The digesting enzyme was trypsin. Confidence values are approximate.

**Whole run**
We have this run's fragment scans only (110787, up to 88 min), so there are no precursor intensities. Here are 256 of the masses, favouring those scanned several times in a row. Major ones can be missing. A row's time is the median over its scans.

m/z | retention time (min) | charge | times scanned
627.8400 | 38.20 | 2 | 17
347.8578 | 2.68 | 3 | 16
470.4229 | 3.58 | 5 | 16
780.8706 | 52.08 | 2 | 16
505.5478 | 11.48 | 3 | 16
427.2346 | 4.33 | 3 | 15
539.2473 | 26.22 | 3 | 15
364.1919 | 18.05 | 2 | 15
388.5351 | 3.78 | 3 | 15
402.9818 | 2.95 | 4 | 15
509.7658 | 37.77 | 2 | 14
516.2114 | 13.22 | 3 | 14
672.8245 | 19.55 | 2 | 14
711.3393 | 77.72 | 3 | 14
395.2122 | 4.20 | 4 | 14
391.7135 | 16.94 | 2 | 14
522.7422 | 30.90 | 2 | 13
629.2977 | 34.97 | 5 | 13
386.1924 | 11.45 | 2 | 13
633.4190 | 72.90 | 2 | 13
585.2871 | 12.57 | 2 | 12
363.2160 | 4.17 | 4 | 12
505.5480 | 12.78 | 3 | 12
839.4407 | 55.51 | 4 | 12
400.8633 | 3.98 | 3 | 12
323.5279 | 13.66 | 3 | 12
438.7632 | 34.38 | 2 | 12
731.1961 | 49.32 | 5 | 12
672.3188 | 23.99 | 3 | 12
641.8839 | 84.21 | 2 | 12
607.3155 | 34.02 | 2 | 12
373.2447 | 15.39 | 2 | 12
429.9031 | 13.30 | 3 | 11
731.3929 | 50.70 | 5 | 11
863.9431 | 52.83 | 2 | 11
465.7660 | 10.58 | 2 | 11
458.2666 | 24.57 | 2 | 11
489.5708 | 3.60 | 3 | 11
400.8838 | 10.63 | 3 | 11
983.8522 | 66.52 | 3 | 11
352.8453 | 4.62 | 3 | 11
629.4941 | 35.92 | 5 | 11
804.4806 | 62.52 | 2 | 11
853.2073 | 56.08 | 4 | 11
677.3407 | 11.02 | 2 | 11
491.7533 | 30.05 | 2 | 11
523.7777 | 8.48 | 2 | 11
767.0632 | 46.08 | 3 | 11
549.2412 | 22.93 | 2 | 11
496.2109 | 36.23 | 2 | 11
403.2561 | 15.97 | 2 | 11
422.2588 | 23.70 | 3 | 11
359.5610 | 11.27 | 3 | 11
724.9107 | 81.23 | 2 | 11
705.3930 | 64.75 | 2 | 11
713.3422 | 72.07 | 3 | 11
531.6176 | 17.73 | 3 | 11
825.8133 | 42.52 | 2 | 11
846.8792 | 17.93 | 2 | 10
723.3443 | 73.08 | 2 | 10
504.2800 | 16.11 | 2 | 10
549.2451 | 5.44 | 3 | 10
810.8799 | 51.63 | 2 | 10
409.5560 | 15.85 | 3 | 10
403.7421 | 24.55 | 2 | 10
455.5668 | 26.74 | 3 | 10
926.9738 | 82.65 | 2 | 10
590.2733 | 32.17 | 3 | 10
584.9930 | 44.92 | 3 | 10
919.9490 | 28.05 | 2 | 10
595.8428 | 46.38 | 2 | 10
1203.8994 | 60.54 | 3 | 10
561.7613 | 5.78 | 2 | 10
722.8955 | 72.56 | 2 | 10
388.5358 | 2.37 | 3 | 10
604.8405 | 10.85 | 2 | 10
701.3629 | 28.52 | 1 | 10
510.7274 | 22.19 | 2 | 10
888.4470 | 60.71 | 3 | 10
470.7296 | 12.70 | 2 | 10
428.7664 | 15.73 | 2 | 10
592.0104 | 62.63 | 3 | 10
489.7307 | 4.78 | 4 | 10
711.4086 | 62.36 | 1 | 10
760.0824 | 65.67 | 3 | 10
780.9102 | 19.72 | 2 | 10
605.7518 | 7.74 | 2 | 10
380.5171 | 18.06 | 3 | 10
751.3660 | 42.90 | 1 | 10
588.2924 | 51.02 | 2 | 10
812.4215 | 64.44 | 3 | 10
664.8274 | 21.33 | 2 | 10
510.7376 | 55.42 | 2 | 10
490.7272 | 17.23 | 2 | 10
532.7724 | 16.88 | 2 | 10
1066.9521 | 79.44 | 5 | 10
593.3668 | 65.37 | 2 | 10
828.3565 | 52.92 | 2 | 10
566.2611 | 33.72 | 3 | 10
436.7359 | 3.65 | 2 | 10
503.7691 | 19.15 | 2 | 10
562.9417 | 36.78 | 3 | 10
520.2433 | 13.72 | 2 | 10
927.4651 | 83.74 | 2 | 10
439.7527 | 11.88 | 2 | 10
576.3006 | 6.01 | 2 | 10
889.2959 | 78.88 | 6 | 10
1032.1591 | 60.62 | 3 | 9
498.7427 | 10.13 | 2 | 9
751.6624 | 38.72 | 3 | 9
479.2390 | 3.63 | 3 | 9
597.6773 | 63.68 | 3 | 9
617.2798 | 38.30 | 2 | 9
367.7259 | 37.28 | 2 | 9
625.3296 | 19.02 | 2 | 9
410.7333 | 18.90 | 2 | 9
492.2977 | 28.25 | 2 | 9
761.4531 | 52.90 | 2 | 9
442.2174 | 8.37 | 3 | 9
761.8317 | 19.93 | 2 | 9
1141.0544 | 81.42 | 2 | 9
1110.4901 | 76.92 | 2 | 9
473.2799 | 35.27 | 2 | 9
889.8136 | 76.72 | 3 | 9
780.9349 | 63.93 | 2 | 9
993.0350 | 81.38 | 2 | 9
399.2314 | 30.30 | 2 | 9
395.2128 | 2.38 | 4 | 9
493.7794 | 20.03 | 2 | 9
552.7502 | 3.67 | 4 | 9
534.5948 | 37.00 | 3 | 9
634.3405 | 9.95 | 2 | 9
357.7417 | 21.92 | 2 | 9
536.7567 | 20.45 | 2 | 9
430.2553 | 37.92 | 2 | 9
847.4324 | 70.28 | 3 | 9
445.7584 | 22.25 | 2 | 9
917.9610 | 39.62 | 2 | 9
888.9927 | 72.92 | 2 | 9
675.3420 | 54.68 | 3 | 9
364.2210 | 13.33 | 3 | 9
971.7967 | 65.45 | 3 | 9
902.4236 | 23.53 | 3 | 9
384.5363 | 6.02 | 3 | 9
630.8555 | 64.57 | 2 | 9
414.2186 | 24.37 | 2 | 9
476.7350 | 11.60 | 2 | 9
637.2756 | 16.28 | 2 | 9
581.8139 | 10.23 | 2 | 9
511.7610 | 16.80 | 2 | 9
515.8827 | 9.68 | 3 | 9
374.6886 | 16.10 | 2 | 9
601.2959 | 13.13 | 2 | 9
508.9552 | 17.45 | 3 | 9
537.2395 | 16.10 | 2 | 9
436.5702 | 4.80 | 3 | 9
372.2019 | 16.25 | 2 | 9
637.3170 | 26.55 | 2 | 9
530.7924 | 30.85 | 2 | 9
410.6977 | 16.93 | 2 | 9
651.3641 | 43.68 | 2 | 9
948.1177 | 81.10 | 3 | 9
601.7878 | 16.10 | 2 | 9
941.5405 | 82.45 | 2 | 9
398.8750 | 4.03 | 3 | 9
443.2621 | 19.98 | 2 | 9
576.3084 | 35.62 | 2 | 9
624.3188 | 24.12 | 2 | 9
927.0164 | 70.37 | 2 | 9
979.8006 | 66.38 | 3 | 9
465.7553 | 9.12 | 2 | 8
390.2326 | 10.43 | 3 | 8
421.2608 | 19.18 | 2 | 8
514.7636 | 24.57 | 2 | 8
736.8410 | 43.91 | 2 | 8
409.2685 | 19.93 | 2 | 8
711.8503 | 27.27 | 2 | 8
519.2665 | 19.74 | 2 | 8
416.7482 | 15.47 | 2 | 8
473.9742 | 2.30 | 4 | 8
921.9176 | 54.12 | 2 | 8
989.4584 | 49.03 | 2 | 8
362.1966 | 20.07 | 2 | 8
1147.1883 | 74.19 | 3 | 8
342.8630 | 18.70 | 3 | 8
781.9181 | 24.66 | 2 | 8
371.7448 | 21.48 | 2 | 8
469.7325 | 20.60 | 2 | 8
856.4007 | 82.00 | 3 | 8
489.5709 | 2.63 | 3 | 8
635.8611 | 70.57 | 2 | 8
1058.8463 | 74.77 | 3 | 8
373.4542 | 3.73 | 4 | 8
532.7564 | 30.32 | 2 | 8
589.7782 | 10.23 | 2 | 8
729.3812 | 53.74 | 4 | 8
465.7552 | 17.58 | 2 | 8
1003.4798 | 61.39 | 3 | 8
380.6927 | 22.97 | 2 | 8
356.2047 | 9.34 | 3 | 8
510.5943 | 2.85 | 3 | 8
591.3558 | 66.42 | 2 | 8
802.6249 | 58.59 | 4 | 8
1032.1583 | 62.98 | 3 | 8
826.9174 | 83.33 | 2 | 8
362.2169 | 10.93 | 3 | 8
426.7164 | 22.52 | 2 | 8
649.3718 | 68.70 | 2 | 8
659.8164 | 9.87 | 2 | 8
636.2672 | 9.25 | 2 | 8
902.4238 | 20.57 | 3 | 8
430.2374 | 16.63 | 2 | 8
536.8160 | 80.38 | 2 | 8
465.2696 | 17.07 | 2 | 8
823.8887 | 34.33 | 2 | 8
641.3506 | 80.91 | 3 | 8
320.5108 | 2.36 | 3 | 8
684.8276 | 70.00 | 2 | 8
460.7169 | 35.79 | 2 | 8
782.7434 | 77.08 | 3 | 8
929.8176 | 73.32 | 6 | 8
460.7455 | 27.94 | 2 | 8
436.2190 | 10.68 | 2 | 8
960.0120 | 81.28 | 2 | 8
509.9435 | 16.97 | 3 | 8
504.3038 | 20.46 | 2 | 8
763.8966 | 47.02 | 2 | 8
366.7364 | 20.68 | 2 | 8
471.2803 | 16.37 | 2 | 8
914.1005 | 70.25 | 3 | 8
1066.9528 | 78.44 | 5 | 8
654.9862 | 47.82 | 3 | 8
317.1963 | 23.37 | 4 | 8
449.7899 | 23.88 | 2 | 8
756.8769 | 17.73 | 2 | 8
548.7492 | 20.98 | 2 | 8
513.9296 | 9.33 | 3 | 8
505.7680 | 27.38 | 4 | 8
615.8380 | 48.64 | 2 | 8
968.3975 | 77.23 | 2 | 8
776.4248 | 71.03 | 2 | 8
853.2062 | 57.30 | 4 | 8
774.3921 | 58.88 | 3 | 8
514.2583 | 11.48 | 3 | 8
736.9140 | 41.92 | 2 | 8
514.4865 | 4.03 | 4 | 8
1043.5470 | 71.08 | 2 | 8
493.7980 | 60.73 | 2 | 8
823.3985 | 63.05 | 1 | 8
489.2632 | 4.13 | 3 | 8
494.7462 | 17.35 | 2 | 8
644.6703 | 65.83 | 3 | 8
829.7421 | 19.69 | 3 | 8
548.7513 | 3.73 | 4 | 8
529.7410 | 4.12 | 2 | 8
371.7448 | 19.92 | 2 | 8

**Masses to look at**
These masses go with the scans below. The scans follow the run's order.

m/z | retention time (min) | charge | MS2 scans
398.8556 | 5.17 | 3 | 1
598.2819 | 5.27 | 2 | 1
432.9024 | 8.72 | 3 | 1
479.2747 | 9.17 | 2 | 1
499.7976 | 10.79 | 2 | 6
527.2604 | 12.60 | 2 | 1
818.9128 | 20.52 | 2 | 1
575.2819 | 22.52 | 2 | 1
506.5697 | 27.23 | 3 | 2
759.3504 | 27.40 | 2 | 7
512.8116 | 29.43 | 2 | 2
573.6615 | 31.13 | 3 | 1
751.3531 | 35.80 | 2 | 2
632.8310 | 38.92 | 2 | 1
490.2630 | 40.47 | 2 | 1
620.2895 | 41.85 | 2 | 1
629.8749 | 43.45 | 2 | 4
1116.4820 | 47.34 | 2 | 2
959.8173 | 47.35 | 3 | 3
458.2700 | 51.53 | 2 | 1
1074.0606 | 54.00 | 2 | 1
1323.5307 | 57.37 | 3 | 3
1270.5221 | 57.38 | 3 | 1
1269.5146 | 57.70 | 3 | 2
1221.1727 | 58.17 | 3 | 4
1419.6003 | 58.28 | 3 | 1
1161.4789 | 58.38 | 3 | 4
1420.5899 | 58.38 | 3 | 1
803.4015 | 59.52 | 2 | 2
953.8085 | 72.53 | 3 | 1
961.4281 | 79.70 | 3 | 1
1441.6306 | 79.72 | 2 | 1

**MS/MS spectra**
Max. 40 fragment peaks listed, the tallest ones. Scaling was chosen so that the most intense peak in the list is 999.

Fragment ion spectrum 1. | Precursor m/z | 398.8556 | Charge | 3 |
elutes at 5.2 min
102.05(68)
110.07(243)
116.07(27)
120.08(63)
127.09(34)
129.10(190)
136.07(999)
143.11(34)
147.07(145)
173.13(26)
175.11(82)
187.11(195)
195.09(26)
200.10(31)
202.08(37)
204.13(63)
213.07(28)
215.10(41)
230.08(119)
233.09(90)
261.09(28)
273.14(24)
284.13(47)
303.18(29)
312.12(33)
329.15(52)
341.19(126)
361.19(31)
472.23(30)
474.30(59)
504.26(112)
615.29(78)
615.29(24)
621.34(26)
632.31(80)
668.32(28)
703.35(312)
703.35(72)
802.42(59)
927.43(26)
Potential peptides:
  YNDVAQYHGK - 99%
Marked peaks:
  204.13 y(2)
  341.19 y(3)
  504.26 y(4)
  632.31 y(5)
  703.35 y(6)
  802.42 y(7)
  187.11 y(2)-NH3
  615.29 y(5)-NH3
  261.09 b(2)-NH3
  195.09 HG internal
  200.10 AQ internal
  202.08 ND-CO internal
  215.10 DV internal
  230.08 ND internal
  329.15 NDV internal
  110.07 Imm-H
  136.07 Imm-Y

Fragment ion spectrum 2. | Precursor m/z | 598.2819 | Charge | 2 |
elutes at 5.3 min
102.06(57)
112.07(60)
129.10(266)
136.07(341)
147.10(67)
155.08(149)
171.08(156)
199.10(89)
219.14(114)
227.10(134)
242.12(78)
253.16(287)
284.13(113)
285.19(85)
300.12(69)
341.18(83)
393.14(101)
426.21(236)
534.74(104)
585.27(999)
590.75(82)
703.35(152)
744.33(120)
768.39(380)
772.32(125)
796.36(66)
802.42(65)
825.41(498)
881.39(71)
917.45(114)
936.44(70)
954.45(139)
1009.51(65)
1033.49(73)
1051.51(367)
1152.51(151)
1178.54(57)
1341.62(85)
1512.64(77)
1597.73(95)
Potential peptides:
  YNDVAQYHGK at M+1 - 60%
  anything else - 40%
Marked peaks:
  703.35 y(6)
  802.42 y(7)
  917.45 y(8)
  393.14 b(3)
  136.07 Imm-Y

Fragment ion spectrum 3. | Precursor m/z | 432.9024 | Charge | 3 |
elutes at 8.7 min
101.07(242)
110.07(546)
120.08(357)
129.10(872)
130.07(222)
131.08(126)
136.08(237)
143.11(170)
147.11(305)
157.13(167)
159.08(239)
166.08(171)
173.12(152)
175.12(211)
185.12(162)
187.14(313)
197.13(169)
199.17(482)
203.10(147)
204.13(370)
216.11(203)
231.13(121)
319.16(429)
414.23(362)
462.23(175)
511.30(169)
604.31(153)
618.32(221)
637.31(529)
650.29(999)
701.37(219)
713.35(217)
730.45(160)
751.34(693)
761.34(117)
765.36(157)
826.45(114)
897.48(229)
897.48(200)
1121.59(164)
Potential peptides:
  ASQIAIDHLNSK - 90%
Marked peaks:
  147.11 y(1)
  713.35 y(6)
  826.45 y(7)
  897.48 y(8)
  1121.59 y(10)-NH3
  131.08 a(2)
  101.07 Imm-Q
  110.07 Imm-H

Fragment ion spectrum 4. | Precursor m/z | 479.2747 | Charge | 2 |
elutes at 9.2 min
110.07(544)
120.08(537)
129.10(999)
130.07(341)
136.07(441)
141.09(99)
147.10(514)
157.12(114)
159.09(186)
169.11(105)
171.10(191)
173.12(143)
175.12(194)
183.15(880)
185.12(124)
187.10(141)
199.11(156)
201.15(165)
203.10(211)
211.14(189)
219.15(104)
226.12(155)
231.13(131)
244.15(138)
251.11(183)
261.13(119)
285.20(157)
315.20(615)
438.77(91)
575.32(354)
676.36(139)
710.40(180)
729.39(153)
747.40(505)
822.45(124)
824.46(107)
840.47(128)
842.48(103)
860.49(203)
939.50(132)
Potential peptides:
  PIATPYPAK - 99%
Marked peaks:
  315.20 y(3)
  575.32 y(5)
  676.36 y(6)
  747.40 y(7)
  860.49 y(8)
  211.14 b(2)
  729.39 y(7)-H2O
  842.48 y(8)-H2O
  183.15 a(2)
  136.07 Imm-Y

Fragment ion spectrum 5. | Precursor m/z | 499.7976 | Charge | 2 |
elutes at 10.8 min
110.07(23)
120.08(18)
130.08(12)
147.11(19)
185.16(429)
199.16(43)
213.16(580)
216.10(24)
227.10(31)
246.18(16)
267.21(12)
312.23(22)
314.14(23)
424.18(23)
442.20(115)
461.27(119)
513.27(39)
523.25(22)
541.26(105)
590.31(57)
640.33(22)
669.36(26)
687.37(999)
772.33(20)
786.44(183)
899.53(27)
Potential peptides:
  VLVPESQVK - 99%
Marked peaks:
  147.11 y(1)
  246.18 y(2)
  461.27 y(4)
  590.31 y(5)
  687.37 y(6)
  786.44 y(7)
  899.53 y(8)
  213.16 b(2)
  312.23 b(3)
  669.36 y(6)-H2O
  185.16 a(2)
  216.10 SQ internal
  227.10 PE internal
  541.26 PESQV internal

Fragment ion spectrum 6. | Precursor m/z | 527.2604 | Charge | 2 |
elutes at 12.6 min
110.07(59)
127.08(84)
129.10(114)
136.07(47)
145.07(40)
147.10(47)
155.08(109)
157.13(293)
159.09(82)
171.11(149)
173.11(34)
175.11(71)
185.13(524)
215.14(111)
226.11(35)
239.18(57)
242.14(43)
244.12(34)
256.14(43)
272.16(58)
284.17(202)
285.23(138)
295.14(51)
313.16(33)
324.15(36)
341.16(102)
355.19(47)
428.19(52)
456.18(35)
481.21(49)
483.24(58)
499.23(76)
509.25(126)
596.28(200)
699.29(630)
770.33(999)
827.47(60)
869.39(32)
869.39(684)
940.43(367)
Potential peptides:
  IAVACSGGGYR - 99%
Marked peaks:
  509.25 y(5)
  596.28 y(6)
  699.29 y(7)
  770.33 y(8)
  869.39 y(9)
  940.43 y(10)
  185.13 b(2)
  157.13 a(2)
  136.07 Imm-Y

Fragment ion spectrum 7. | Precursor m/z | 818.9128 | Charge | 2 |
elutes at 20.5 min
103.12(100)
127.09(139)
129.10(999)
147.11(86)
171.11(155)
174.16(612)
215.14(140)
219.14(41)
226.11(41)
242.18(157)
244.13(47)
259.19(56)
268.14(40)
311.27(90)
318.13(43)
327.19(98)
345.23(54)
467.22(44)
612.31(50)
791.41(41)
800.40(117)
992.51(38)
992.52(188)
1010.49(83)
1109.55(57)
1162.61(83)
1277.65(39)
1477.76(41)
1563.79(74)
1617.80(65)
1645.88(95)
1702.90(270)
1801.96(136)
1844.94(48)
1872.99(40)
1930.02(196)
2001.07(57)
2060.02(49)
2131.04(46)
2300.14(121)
Potential peptides:
  HLNQQFNGAVAQNPV - 60%
  anything else - 40%
Marked peaks:
  215.14 y(2)
  1010.49 b(9)
  1109.55 b(10)

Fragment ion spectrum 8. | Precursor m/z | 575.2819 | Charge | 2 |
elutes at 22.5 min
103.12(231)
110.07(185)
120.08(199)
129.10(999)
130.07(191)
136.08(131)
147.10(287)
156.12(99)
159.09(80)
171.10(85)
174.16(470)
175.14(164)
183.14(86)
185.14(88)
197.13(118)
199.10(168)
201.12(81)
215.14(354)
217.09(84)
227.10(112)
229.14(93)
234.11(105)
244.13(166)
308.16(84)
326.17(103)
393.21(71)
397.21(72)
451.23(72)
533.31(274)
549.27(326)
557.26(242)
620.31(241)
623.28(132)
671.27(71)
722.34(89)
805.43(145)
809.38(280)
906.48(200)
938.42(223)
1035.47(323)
Potential peptides:
  IPESVGDFER at M+1 - 99%
Marked peaks:
  451.23 y(3)
  623.28 y(5)
  722.34 y(6)
  809.38 y(7)
  938.42 y(8)
  1035.47 y(9)

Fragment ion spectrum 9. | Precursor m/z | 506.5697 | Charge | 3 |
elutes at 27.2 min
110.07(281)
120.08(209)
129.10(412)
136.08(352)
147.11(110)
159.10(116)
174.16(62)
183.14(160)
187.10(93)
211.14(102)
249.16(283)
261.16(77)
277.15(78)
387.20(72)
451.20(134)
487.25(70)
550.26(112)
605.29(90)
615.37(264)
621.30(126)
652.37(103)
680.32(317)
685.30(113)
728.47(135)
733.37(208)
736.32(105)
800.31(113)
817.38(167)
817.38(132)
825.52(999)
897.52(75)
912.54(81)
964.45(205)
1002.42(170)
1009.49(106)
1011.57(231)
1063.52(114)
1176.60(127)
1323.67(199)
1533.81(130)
Potential peptides:
  YIEAQLDAYEM[Oxidation]R - 90%
Marked peaks:
  451.20 y(3)
  685.30 y(5)
  277.15 b(2)
  605.29 b(5)
  387.20 y(3)-CH4SO
  550.26 y(4)-CH4SO
  621.30 y(5)-CH4SO
  736.32 y(6)-CH4SO
  249.16 a(2)
  136.08 Imm-Y
Likely co-fragmented peptide: KDDKPLFLVFHGGSGSSTK, 4+, precursor 505.77. Ions: y(1) 147.11, b(4) 487.25, y(8) 680.32, y(9) 817.38, y(10) 964.45, y(11) 1063.52, y(12) 1176.60, y(13) 1323.67, y(15) 1533.81

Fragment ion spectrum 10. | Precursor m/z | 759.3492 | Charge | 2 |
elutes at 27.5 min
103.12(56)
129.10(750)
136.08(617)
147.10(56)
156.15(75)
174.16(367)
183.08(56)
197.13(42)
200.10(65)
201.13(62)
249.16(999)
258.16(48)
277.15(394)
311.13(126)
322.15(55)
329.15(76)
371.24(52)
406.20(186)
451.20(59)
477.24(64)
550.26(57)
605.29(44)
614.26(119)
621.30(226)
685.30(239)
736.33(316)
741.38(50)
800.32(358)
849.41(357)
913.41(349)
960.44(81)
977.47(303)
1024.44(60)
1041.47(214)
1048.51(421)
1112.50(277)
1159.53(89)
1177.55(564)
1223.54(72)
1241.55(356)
Same neutral mass as scan 9, in a different charge state and at about the same time. Recurring here: scan 9's b(2), b(5), y(3) and y(5).
Potential peptides:
  YIEAQLDAYEM[Oxidation]R - 99%
Marked peaks:
  322.15 y(2)
  451.20 y(3)
  614.26 y(4)
  685.30 y(5)
  800.32 y(6)
  913.41 y(7)
  1041.47 y(8)
  1112.50 y(9)
  1241.55 y(10)
  277.15 b(2)
  406.20 b(3)
  477.24 b(4)
  605.29 b(5)
  258.16 y(2)-CH4SO
  550.26 y(4)-CH4SO
  621.30 y(5)-CH4SO
  736.33 y(6)-CH4SO
  849.41 y(7)-CH4SO
  977.47 y(8)-CH4SO
  1024.44 y(8)-NH3
  1048.51 y(9)-CH4SO
  1177.55 y(10)-CH4SO
  1223.54 y(10)-H2O
  249.16 a(2)
  200.10 AQ internal
  311.13 EAQ-H2O internal
  329.15 EAQ internal
  136.08 Imm-Y

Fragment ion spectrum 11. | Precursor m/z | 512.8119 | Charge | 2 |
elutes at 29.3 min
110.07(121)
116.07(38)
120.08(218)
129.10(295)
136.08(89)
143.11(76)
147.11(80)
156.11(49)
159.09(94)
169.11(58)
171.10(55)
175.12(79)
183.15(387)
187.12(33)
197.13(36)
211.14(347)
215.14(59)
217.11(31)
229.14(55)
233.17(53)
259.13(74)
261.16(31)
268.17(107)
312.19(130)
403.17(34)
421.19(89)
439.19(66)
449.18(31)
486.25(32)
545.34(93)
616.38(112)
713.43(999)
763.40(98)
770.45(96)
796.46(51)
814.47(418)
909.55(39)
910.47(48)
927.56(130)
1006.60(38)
Potential peptides:
  PLTPASGLIR - 99%
Marked peaks:
  175.12 y(1)
  545.34 y(5)
  616.38 y(6)
  713.43 y(7)
  814.47 y(8)
  927.56 y(9)
  211.14 b(2)
  312.19 b(3)
  796.46 y(8)-H2O
  909.55 y(9)-H2O
  183.15 a(2)
  197.13 LT-H2O internal
  215.14 LT internal

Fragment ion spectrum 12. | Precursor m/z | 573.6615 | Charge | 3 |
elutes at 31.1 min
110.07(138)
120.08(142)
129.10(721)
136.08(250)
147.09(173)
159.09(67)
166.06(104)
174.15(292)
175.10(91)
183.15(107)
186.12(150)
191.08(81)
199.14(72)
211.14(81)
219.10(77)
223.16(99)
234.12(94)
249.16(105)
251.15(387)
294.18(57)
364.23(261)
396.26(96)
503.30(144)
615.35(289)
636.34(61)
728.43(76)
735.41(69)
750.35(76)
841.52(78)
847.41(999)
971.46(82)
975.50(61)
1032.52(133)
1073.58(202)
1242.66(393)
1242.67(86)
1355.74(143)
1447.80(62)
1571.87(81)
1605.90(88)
Potential peptides:
  LHILPLGKPEFNGQR - 99%
Marked peaks:
  750.35 y(6)
  847.41 y(7)
  975.50 y(8)
  1032.52 y(9)
  1242.66 y(11)
  1355.74 y(12)
  1605.90 y(14)
  251.15 b(2)
  364.23 b(3)
  223.16 a(2)
  186.12 GK internal
  211.14 LP internal
  396.26 PLGK internal
  110.07 Imm-H
  120.08 Imm-F

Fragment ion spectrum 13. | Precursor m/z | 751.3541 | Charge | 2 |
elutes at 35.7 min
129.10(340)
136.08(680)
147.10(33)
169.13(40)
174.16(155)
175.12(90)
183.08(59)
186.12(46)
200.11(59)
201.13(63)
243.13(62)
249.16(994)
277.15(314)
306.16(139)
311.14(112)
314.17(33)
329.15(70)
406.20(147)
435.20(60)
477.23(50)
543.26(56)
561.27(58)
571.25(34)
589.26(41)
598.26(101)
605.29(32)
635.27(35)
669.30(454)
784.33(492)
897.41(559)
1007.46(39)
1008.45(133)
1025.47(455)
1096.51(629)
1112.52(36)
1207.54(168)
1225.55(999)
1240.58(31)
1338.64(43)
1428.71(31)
Against scan 10, this peptide measures about 15.99 Da lighter. The peaks in common include that scan's b(2), b(3), b(4) and b(5). Shifted by that mass: that scan's y(2) to 306.16, y(3) to 435.20, y(4) to 598.26, y(5) to 669.30, y(6) to 784.33.
Potential peptides:
  YIEAQLDAYEMR - 99%
Marked peaks:
  175.12 y(1)
  306.16 y(2)
  435.20 y(3)
  598.26 y(4)
  669.30 y(5)
  784.33 y(6)
  897.41 y(7)
  1025.47 y(8)
  1096.51 y(9)
  1225.55 y(10)
  1338.64 y(11)
  277.15 b(2)
  406.20 b(3)
  477.23 b(4)
  605.29 b(5)
  1007.46 y(8)-H2O
  1008.45 y(8)-NH3
  1207.54 y(10)-H2O
  249.16 a(2)
  243.13 IE internal
  314.17 IEA internal
  329.15 EAQ internal
  136.08 Imm-Y

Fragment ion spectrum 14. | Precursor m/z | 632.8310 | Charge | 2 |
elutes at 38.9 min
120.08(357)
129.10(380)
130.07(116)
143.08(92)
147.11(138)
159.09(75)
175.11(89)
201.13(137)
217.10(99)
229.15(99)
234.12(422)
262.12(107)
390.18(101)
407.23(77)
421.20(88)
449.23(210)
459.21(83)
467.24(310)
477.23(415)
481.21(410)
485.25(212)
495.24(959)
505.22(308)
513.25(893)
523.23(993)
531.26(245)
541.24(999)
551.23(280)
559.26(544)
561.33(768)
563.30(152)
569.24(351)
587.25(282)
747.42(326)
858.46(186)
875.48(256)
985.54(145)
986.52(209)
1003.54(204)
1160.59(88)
Potential peptides:
  NFQQLASSLEK - 90%
Marked peaks:
  747.42 y(7)
  875.48 y(8)
  1003.54 y(9)
  262.12 b(2)
  390.18 b(3)
  858.46 y(8)-NH3
  986.52 y(9)-NH3
  234.12 a(2)
  120.08 Imm-F

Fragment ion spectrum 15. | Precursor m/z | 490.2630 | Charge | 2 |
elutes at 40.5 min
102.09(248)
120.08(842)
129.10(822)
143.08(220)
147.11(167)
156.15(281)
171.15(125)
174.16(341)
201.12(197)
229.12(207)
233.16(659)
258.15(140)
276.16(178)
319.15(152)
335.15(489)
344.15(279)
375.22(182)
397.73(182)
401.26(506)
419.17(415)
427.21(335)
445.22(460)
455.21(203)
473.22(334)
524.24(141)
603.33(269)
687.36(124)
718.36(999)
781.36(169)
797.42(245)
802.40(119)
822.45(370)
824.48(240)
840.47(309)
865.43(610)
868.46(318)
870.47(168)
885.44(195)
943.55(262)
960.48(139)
Potential peptides:
  LFDLDVEK at M+1 - 99%
Marked peaks:
  147.11 y(1)
  276.16 y(2)
  375.22 y(3)
  603.33 y(5)
  718.36 y(6)
  865.43 y(7)
  129.10 y(1)-H2O
  258.15 y(2)-H2O
  473.22 y(4)-NH3
  233.16 a(2)
  344.15 DLD internal
  120.08 Imm-F

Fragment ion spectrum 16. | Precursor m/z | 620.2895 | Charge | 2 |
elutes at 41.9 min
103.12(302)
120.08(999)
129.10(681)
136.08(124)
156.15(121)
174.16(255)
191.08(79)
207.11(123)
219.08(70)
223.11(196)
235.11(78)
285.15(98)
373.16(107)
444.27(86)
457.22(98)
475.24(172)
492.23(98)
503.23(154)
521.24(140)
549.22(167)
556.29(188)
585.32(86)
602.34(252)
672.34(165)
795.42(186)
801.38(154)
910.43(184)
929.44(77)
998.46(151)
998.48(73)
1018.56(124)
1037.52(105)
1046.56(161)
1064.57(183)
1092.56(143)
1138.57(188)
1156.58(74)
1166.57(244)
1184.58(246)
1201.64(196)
Potential peptides: not identified

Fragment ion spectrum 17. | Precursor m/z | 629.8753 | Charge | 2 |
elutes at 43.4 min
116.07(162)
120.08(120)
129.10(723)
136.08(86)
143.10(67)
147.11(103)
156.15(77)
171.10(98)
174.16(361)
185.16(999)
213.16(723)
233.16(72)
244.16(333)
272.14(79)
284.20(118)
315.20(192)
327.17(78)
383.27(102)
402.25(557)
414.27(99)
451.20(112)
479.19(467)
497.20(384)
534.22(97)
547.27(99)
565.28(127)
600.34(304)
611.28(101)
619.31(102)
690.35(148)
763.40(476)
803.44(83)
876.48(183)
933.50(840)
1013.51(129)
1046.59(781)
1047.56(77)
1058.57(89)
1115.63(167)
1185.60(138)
Potential peptides:
  IVIGLYGEVAPK - 99%
Marked peaks:
  147.11 y(1)
  244.16 y(2)
  315.20 y(3)
  414.27 y(4)
  600.34 y(6)
  763.40 y(7)
  876.48 y(8)
  933.50 y(9)
  1046.59 y(10)
  213.16 b(2)
  383.27 b(4)
  129.10 y(1)-H2O
  185.16 a(2)
  284.20 IGL internal
  136.08 Imm-Y

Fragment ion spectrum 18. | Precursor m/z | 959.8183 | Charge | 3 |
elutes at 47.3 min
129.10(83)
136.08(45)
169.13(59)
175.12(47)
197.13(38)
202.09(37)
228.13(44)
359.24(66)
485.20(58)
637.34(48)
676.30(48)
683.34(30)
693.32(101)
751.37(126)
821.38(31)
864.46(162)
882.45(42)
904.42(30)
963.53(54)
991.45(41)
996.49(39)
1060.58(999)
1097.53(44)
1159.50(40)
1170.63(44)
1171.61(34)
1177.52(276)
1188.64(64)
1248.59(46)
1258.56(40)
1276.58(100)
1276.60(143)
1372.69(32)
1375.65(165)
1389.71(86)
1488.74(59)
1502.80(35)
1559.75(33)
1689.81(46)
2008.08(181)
Potential peptides:
  KDFSTNPNSADVVLNSQPVLNYDALR - 99%
Marked peaks:
  175.12 y(1)
  359.24 y(3)
  637.34 y(5)
  751.37 y(6)
  864.46 y(7)
  963.53 y(8)
  1060.58 y(9)
  1188.64 y(10)
  1389.71 y(12)
  1502.80 y(13)
  693.32 b(6)
  904.42 b(8)
  991.45 b(9)
  1177.52 b(11)
  1276.58 b(12)
  1375.65 b(13)
  1488.74 b(14)
  1689.81 b(16)
  1170.63 y(10)-H2O
  1171.61 y(10)-NH3
  1372.69 y(12)-NH3
  676.30 b(6)-NH3
  1159.50 b(11)-H2O
  1258.56 b(12)-H2O
  1248.59 a(12)
  197.13 PV internal
  228.13 LN internal
  485.20 PNSAD internal
  136.08 Imm-Y

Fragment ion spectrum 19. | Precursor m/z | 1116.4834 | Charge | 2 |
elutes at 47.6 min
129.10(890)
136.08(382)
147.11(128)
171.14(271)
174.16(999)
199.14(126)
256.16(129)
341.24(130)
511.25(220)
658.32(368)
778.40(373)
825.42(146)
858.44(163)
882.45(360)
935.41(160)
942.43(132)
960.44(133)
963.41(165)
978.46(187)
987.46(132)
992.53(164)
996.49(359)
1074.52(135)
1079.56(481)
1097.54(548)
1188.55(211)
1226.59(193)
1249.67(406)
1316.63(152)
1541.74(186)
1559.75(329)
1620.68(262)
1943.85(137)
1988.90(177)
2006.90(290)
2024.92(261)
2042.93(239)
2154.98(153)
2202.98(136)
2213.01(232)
Potential peptides:
  EACMPLPACQNSETVFSNYK - 90%
Marked peaks:
  147.11 y(1)
  511.25 y(4)
  658.32 y(5)
  858.44 y(7)
  1074.52 y(9)
  1188.55 y(10)
  1316.63 y(11)
  129.10 y(1)-H2O
  136.08 Imm-Y

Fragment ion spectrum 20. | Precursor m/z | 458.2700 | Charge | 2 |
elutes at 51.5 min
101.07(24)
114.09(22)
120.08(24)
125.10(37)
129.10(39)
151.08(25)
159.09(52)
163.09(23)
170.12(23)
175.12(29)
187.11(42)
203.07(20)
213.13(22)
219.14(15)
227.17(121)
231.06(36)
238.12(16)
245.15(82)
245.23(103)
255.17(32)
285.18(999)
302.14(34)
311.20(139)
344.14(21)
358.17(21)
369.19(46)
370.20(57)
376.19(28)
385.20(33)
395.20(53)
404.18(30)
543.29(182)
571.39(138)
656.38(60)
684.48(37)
Potential peptides:
  DDLLALVR at M+1 - 35%
  anything else - 65%
Marked peaks:
  175.12 y(1)
  571.39 y(5)
  684.48 y(6)
  231.06 b(2)
  344.14 b(3)
  203.07 a(2)

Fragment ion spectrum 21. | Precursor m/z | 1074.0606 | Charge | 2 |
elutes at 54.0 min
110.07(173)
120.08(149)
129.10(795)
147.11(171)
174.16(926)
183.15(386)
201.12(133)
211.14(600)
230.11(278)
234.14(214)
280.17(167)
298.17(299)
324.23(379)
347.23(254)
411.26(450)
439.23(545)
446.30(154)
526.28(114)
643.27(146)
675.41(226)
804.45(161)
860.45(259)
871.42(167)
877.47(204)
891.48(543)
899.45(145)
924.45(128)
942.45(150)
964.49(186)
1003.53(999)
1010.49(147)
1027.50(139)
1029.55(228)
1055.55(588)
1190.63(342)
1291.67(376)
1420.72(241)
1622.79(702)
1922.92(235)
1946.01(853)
Potential peptides:
  ISPLLSDETDALSETQVLSK at M+1 - 99%
Marked peaks:
  234.14 y(2)
  347.23 y(3)
  446.30 y(4)
  675.41 y(6)
  804.45 y(7)
  891.48 y(8)
  1190.63 y(11)
  1291.67 y(12)
  1420.72 y(13)
  1622.79 y(15)
  1946.01 y(18)
  201.12 b(2)
  298.17 b(3)
  411.26 b(4)
  129.10 y(1)-H2O
  964.49 y(18)-H2O++
  280.17 b(3)-H2O
  324.23 PLL internal

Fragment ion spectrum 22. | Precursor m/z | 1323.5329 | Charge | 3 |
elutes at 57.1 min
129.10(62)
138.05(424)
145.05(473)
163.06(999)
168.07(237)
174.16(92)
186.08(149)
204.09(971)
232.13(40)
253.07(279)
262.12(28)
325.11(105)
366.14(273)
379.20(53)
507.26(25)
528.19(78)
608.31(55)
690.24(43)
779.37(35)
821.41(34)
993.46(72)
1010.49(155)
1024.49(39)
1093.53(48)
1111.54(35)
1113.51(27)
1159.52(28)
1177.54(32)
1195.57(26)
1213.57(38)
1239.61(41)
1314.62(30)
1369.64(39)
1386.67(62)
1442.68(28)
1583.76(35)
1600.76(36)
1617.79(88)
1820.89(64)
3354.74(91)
Potential peptides: unidentified

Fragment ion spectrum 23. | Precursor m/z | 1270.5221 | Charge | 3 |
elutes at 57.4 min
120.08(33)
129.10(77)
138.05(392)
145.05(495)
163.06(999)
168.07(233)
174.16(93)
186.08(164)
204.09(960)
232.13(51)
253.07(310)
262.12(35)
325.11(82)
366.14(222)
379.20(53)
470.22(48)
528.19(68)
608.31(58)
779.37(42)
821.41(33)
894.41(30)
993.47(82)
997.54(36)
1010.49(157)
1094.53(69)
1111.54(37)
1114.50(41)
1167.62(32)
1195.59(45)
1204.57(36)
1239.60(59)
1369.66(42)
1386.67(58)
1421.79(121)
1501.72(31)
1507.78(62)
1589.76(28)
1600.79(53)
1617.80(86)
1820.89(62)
Potential peptides:
  AYTINSFNVTQFNV carrying about 2191 Da of N-glycan of unsettled composition, taking the precursor as the M+1 isotope peak - 90%
Marked peaks:
  232.13 y(2)
  379.20 y(3)
  608.31 y(5)
  821.41 y(7)
  1010.49 b(9)
  1111.54 b(10)
  1239.60 b(11)
  1386.67 b(12)
  779.37 b(7)-H2O
  894.41 b(8)-NH3
  993.47 b(9)-NH3
  1094.53 b(10)-NH3
  1369.66 b(12)-NH3
  138.05 oxonium HexNAc fragment
  168.07 oxonium HexNAc-2H2O
  186.08 oxonium HexNAc-H2O
  204.09 oxonium HexNAc
  366.14 oxonium HexHexNAc
  528.19 oxonium Hex2HexNAc
  1617.80 Y0
  1820.89 Y1
  262.12 FN internal
  120.08 Imm-F

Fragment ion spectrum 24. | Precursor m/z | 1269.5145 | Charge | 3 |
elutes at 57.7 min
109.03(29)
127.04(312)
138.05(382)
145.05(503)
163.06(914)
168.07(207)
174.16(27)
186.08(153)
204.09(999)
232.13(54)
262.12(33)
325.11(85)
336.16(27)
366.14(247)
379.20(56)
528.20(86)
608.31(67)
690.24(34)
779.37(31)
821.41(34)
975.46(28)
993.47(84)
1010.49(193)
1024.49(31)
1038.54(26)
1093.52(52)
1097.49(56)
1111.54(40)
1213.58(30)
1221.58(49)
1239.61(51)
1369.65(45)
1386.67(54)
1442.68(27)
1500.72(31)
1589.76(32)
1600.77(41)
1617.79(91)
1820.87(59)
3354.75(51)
Potential peptides:
  AYTINSFN[Glycan:HexNAc2Hex11]VTQFNV - 90%
Marked peaks:
  232.13 y(2)
  379.20 y(3)
  608.31 y(5)
  821.41 y(7)
  336.16 b(3)
  1010.49 b(9)
  1111.54 b(10)
  1239.61 b(11)
  1386.67 b(12)
  1500.72 b(13)
  779.37 b(7)-H2O
  993.47 b(9)-NH3
  1221.58 b(11)-H2O
  1369.65 b(12)-NH3
  138.05 oxonium HexNAc fragment
  168.07 oxonium HexNAc-2H2O
  186.08 oxonium HexNAc-H2O
  204.09 oxonium HexNAc
  366.14 oxonium HexHexNAc
  528.20 oxonium Hex2HexNAc
  1617.79 Y0
  1820.87 Y1
  262.12 FN internal

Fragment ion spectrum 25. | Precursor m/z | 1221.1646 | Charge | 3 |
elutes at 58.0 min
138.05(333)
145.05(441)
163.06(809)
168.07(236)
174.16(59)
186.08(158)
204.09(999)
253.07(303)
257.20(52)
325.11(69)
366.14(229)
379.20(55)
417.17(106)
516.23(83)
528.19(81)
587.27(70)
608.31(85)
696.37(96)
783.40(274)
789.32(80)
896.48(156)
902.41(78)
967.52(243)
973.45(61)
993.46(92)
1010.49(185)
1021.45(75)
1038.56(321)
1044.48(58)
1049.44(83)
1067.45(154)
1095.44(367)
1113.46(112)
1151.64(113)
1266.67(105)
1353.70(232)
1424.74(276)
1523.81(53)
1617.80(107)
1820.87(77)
Potential peptides: unidentified

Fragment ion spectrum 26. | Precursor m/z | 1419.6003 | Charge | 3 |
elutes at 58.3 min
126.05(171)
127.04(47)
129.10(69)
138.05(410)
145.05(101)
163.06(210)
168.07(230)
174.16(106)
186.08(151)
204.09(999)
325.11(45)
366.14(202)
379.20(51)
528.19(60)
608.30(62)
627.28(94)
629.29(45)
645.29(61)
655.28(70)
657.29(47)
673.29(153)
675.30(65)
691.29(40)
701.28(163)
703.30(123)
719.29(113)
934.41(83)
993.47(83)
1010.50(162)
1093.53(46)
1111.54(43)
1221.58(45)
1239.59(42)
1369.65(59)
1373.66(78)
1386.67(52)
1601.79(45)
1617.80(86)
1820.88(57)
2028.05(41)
Potential peptides:
  AYTINSFNVTQFNV plus an N-glycan near 2637 Da; its composition is open, taking the precursor as the M+2 isotope peak - 90%
Marked peaks:
  379.20 y(3)
  608.30 y(5)
  1010.50 b(9)
  1111.54 b(10)
  1239.59 b(11)
  1386.67 b(12)
  993.47 b(9)-NH3
  1093.53 b(10)-H2O
  1221.58 b(11)-H2O
  1369.65 b(12)-NH3
  138.05 oxonium HexNAc fragment
  168.07 oxonium HexNAc-2H2O
  186.08 oxonium HexNAc-H2O
  204.09 oxonium HexNAc
  366.14 oxonium HexHexNAc
  528.19 oxonium Hex2HexNAc
  1617.80 Y0
  1820.88 Y1

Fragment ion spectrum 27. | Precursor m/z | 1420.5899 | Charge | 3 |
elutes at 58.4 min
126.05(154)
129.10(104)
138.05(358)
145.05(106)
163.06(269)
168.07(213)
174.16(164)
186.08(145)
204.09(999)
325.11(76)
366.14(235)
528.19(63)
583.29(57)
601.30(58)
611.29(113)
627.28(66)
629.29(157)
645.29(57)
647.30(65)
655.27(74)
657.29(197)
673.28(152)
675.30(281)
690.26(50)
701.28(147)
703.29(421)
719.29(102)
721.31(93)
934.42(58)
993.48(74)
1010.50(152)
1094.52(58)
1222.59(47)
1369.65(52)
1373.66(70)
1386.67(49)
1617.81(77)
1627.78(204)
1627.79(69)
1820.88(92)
Potential peptides: none found

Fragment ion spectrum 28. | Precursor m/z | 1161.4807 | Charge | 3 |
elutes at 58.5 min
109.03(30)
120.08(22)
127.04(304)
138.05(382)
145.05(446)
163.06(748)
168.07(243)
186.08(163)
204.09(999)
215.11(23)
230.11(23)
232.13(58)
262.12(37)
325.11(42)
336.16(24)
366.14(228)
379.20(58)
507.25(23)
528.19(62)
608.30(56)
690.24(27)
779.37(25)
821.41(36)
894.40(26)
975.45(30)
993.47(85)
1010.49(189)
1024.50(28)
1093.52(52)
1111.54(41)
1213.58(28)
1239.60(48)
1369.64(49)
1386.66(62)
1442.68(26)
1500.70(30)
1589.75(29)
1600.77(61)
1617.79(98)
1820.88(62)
Potential peptides:
  AYTINSFN[Glycan:HexNAc2Hex9]VTQFNV - 90%
Marked peaks:
  232.13 y(2)
  379.20 y(3)
  507.25 y(4)
  608.30 y(5)
  821.41 y(7)
  336.16 b(3)
  1010.49 b(9)
  1111.54 b(10)
  1239.60 b(11)
  1386.66 b(12)
  1500.70 b(13)
  779.37 b(7)-H2O
  894.40 b(8)-NH3
  993.47 b(9)-NH3
  1093.52 b(10)-H2O
  1369.64 b(12)-NH3
  138.05 oxonium HexNAc fragment
  168.07 oxonium HexNAc-2H2O
  186.08 oxonium HexNAc-H2O
  204.09 oxonium HexNAc
  366.14 oxonium HexHexNAc
  528.19 oxonium Hex2HexNAc
  1617.79 Y0
  1820.88 Y1
  230.11 TQ internal
  262.12 FN internal
  120.08 Imm-F

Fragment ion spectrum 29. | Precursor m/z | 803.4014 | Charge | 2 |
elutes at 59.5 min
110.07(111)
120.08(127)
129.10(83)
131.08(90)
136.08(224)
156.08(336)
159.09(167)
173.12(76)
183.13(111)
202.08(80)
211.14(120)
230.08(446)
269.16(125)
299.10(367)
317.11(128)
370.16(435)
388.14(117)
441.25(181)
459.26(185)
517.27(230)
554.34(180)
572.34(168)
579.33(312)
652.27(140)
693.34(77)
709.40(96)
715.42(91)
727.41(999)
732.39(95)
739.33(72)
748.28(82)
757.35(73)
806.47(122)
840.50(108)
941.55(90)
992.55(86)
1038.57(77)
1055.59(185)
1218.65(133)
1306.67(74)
Potential peptides:
  NDSAYNTIPIFTLH - 99%
Marked peaks:
  156.08 y(1)
  269.16 y(2)
  517.27 y(4)
  727.41 y(6)
  840.50 y(7)
  941.55 y(8)
  1055.59 y(9)
  1218.65 y(10)
  230.08 b(2)
  317.11 b(3)
  388.14 b(4)
  709.40 y(6)-H2O
  1038.57 y(9)-NH3
  299.10 b(3)-H2O
  202.08 a(2)
  459.26 PIFT internal
  572.34 PIFTL internal
  110.07 Imm-H
  120.08 Imm-F
  136.08 Imm-Y

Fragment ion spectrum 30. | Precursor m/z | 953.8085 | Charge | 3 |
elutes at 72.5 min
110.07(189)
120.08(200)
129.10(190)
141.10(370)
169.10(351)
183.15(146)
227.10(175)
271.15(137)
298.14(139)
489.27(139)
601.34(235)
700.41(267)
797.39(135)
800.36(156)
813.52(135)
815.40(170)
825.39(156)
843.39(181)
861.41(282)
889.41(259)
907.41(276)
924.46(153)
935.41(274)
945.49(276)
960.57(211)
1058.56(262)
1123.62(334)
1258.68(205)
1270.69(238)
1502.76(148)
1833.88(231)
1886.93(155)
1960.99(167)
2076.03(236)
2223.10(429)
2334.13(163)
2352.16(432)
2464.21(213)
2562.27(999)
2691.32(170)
Potential peptides:
  APEPLEFDINNPDHFYFIVAGANLR - 99%
Marked peaks:
  601.34 y(6)
  700.41 y(7)
  960.57 y(9)
  1123.62 y(10)
  1270.69 y(11)
  924.46 y(16)++
  1960.99 y(17)
  2076.03 y(18)
  2223.10 y(19)
  2352.16 y(20)
  2562.27 y(22)
  2691.32 y(23)
  169.10 b(2)
  298.14 b(3)
  2334.13 y(20)-H2O
  141.10 a(2)
  227.10 PE internal
  110.07 Imm-H
  120.08 Imm-F

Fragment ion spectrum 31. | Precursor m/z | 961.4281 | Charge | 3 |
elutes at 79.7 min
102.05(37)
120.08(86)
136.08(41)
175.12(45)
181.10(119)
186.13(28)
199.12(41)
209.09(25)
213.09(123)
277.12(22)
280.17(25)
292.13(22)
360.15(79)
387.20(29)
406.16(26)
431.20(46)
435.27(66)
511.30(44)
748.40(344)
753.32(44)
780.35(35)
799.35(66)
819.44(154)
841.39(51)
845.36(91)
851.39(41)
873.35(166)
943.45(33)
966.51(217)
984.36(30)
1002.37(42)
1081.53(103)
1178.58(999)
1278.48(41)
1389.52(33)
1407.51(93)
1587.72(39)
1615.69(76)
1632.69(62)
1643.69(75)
Potential peptides:
  YGSDDFSTEFEEPTVPDFAPTDFLR - 90%
Marked peaks:
  175.12 y(1)
  435.27 y(3)
  748.40 y(6)
  819.44 y(7)
  966.51 y(8)
  1081.53 y(9)
  1178.58 y(10)
  1002.37 b(9)
  1278.48 b(11)
  1407.51 b(12)
  984.36 b(9)-H2O
  1389.52 b(12)-H2O
  213.09 PD internal
  277.12 EF internal
  360.15 PDF internal
  406.16 EFE internal
  431.20 PDFA internal
  102.05 Imm-E
  120.08 Imm-F
  136.08 Imm-Y

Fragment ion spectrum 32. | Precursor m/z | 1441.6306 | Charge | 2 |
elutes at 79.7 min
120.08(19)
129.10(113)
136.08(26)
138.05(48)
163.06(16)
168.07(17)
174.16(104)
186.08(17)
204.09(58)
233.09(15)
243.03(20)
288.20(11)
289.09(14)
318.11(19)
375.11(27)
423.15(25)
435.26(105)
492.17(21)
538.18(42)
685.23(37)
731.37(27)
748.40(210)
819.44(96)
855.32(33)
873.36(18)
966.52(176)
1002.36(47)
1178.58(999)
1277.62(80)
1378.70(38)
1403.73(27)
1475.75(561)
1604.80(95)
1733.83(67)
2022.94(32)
The same neutral mass as scan 31, in a different charge state and at about the same time. Shared peaks include that scan's b(9), y(6), y(7), y(8) and y(10).
Potential peptides:
  YGSDDFSTEFEEPTVPDFAPTDFLR - 99%
Marked peaks:
  288.20 y(2)
  748.40 y(6)
  819.44 y(7)
  966.52 y(8)
  1178.58 y(10)
  1378.70 y(12)
  1475.75 y(13)
  1604.80 y(14)
  1733.83 y(15)
  423.15 b(4)
  538.18 b(5)
  1002.36 b(9)
  731.37 y(6)-NH3
  855.32 b(8)-H2O
  375.11 GSDD internal
  120.08 Imm-F
  136.08 Imm-Y

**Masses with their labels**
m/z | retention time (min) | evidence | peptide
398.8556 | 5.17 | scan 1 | YNDVAQYHGK
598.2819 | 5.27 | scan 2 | YNDVAQYHGK at M+1 (uncertain)
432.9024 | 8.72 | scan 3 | ASQIAIDHLNSK
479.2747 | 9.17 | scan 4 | PIATPYPAK
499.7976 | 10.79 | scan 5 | VLVPESQVK
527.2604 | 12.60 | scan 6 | IAVACSGGGYR
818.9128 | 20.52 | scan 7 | HLNQQFNGAVAQNPV (uncertain)
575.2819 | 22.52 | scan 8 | IPESVGDFER at M+1
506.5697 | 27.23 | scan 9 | YIEAQLDAYEM[Oxidation]R
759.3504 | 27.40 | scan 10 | YIEAQLDAYEM[Oxidation]R
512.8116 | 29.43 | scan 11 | PLTPASGLIR
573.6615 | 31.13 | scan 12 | LHILPLGKPEFNGQR
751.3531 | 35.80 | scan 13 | YIEAQLDAYEMR
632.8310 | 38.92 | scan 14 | NFQQLASSLEK
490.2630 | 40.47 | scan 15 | LFDLDVEK at M+1
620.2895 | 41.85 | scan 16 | not assigned
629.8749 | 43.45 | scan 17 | IVIGLYGEVAPK
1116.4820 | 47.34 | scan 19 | EACMPLPACQNSETVFSNYK
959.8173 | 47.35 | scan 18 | KDFSTNPNSADVVLNSQPVLNYDALR
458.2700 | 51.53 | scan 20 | DDLLALVR at M+1 (only a guess)
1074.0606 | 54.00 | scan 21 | ISPLLSDETDALSETQVLSK at M+1
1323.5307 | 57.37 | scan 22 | not assigned
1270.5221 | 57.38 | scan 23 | AYTINSFNVTQFNV plus an N-glycan near 2191 Da; its composition is open, taking the precursor as the M+1 isotope peak
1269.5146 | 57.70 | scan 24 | AYTINSFN[Glycan:HexNAc2Hex11]VTQFNV
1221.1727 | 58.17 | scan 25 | not assigned
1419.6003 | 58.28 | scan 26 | AYTINSFNVTQFNV plus an N-glycan near 2637 Da; its composition is open, taking the precursor as the M+2 isotope peak
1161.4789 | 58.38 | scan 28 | AYTINSFN[Glycan:HexNAc2Hex9]VTQFNV
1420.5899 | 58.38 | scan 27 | not assigned
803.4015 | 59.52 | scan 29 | NDSAYNTIPIFTLH
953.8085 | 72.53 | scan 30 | APEPLEFDINNPDHFYFIVAGANLR
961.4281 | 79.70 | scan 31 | YGSDDFSTEFEEPTVPDFAPTDFLR
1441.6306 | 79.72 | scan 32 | YGSDDFSTEFEEPTVPDFAPTDFLR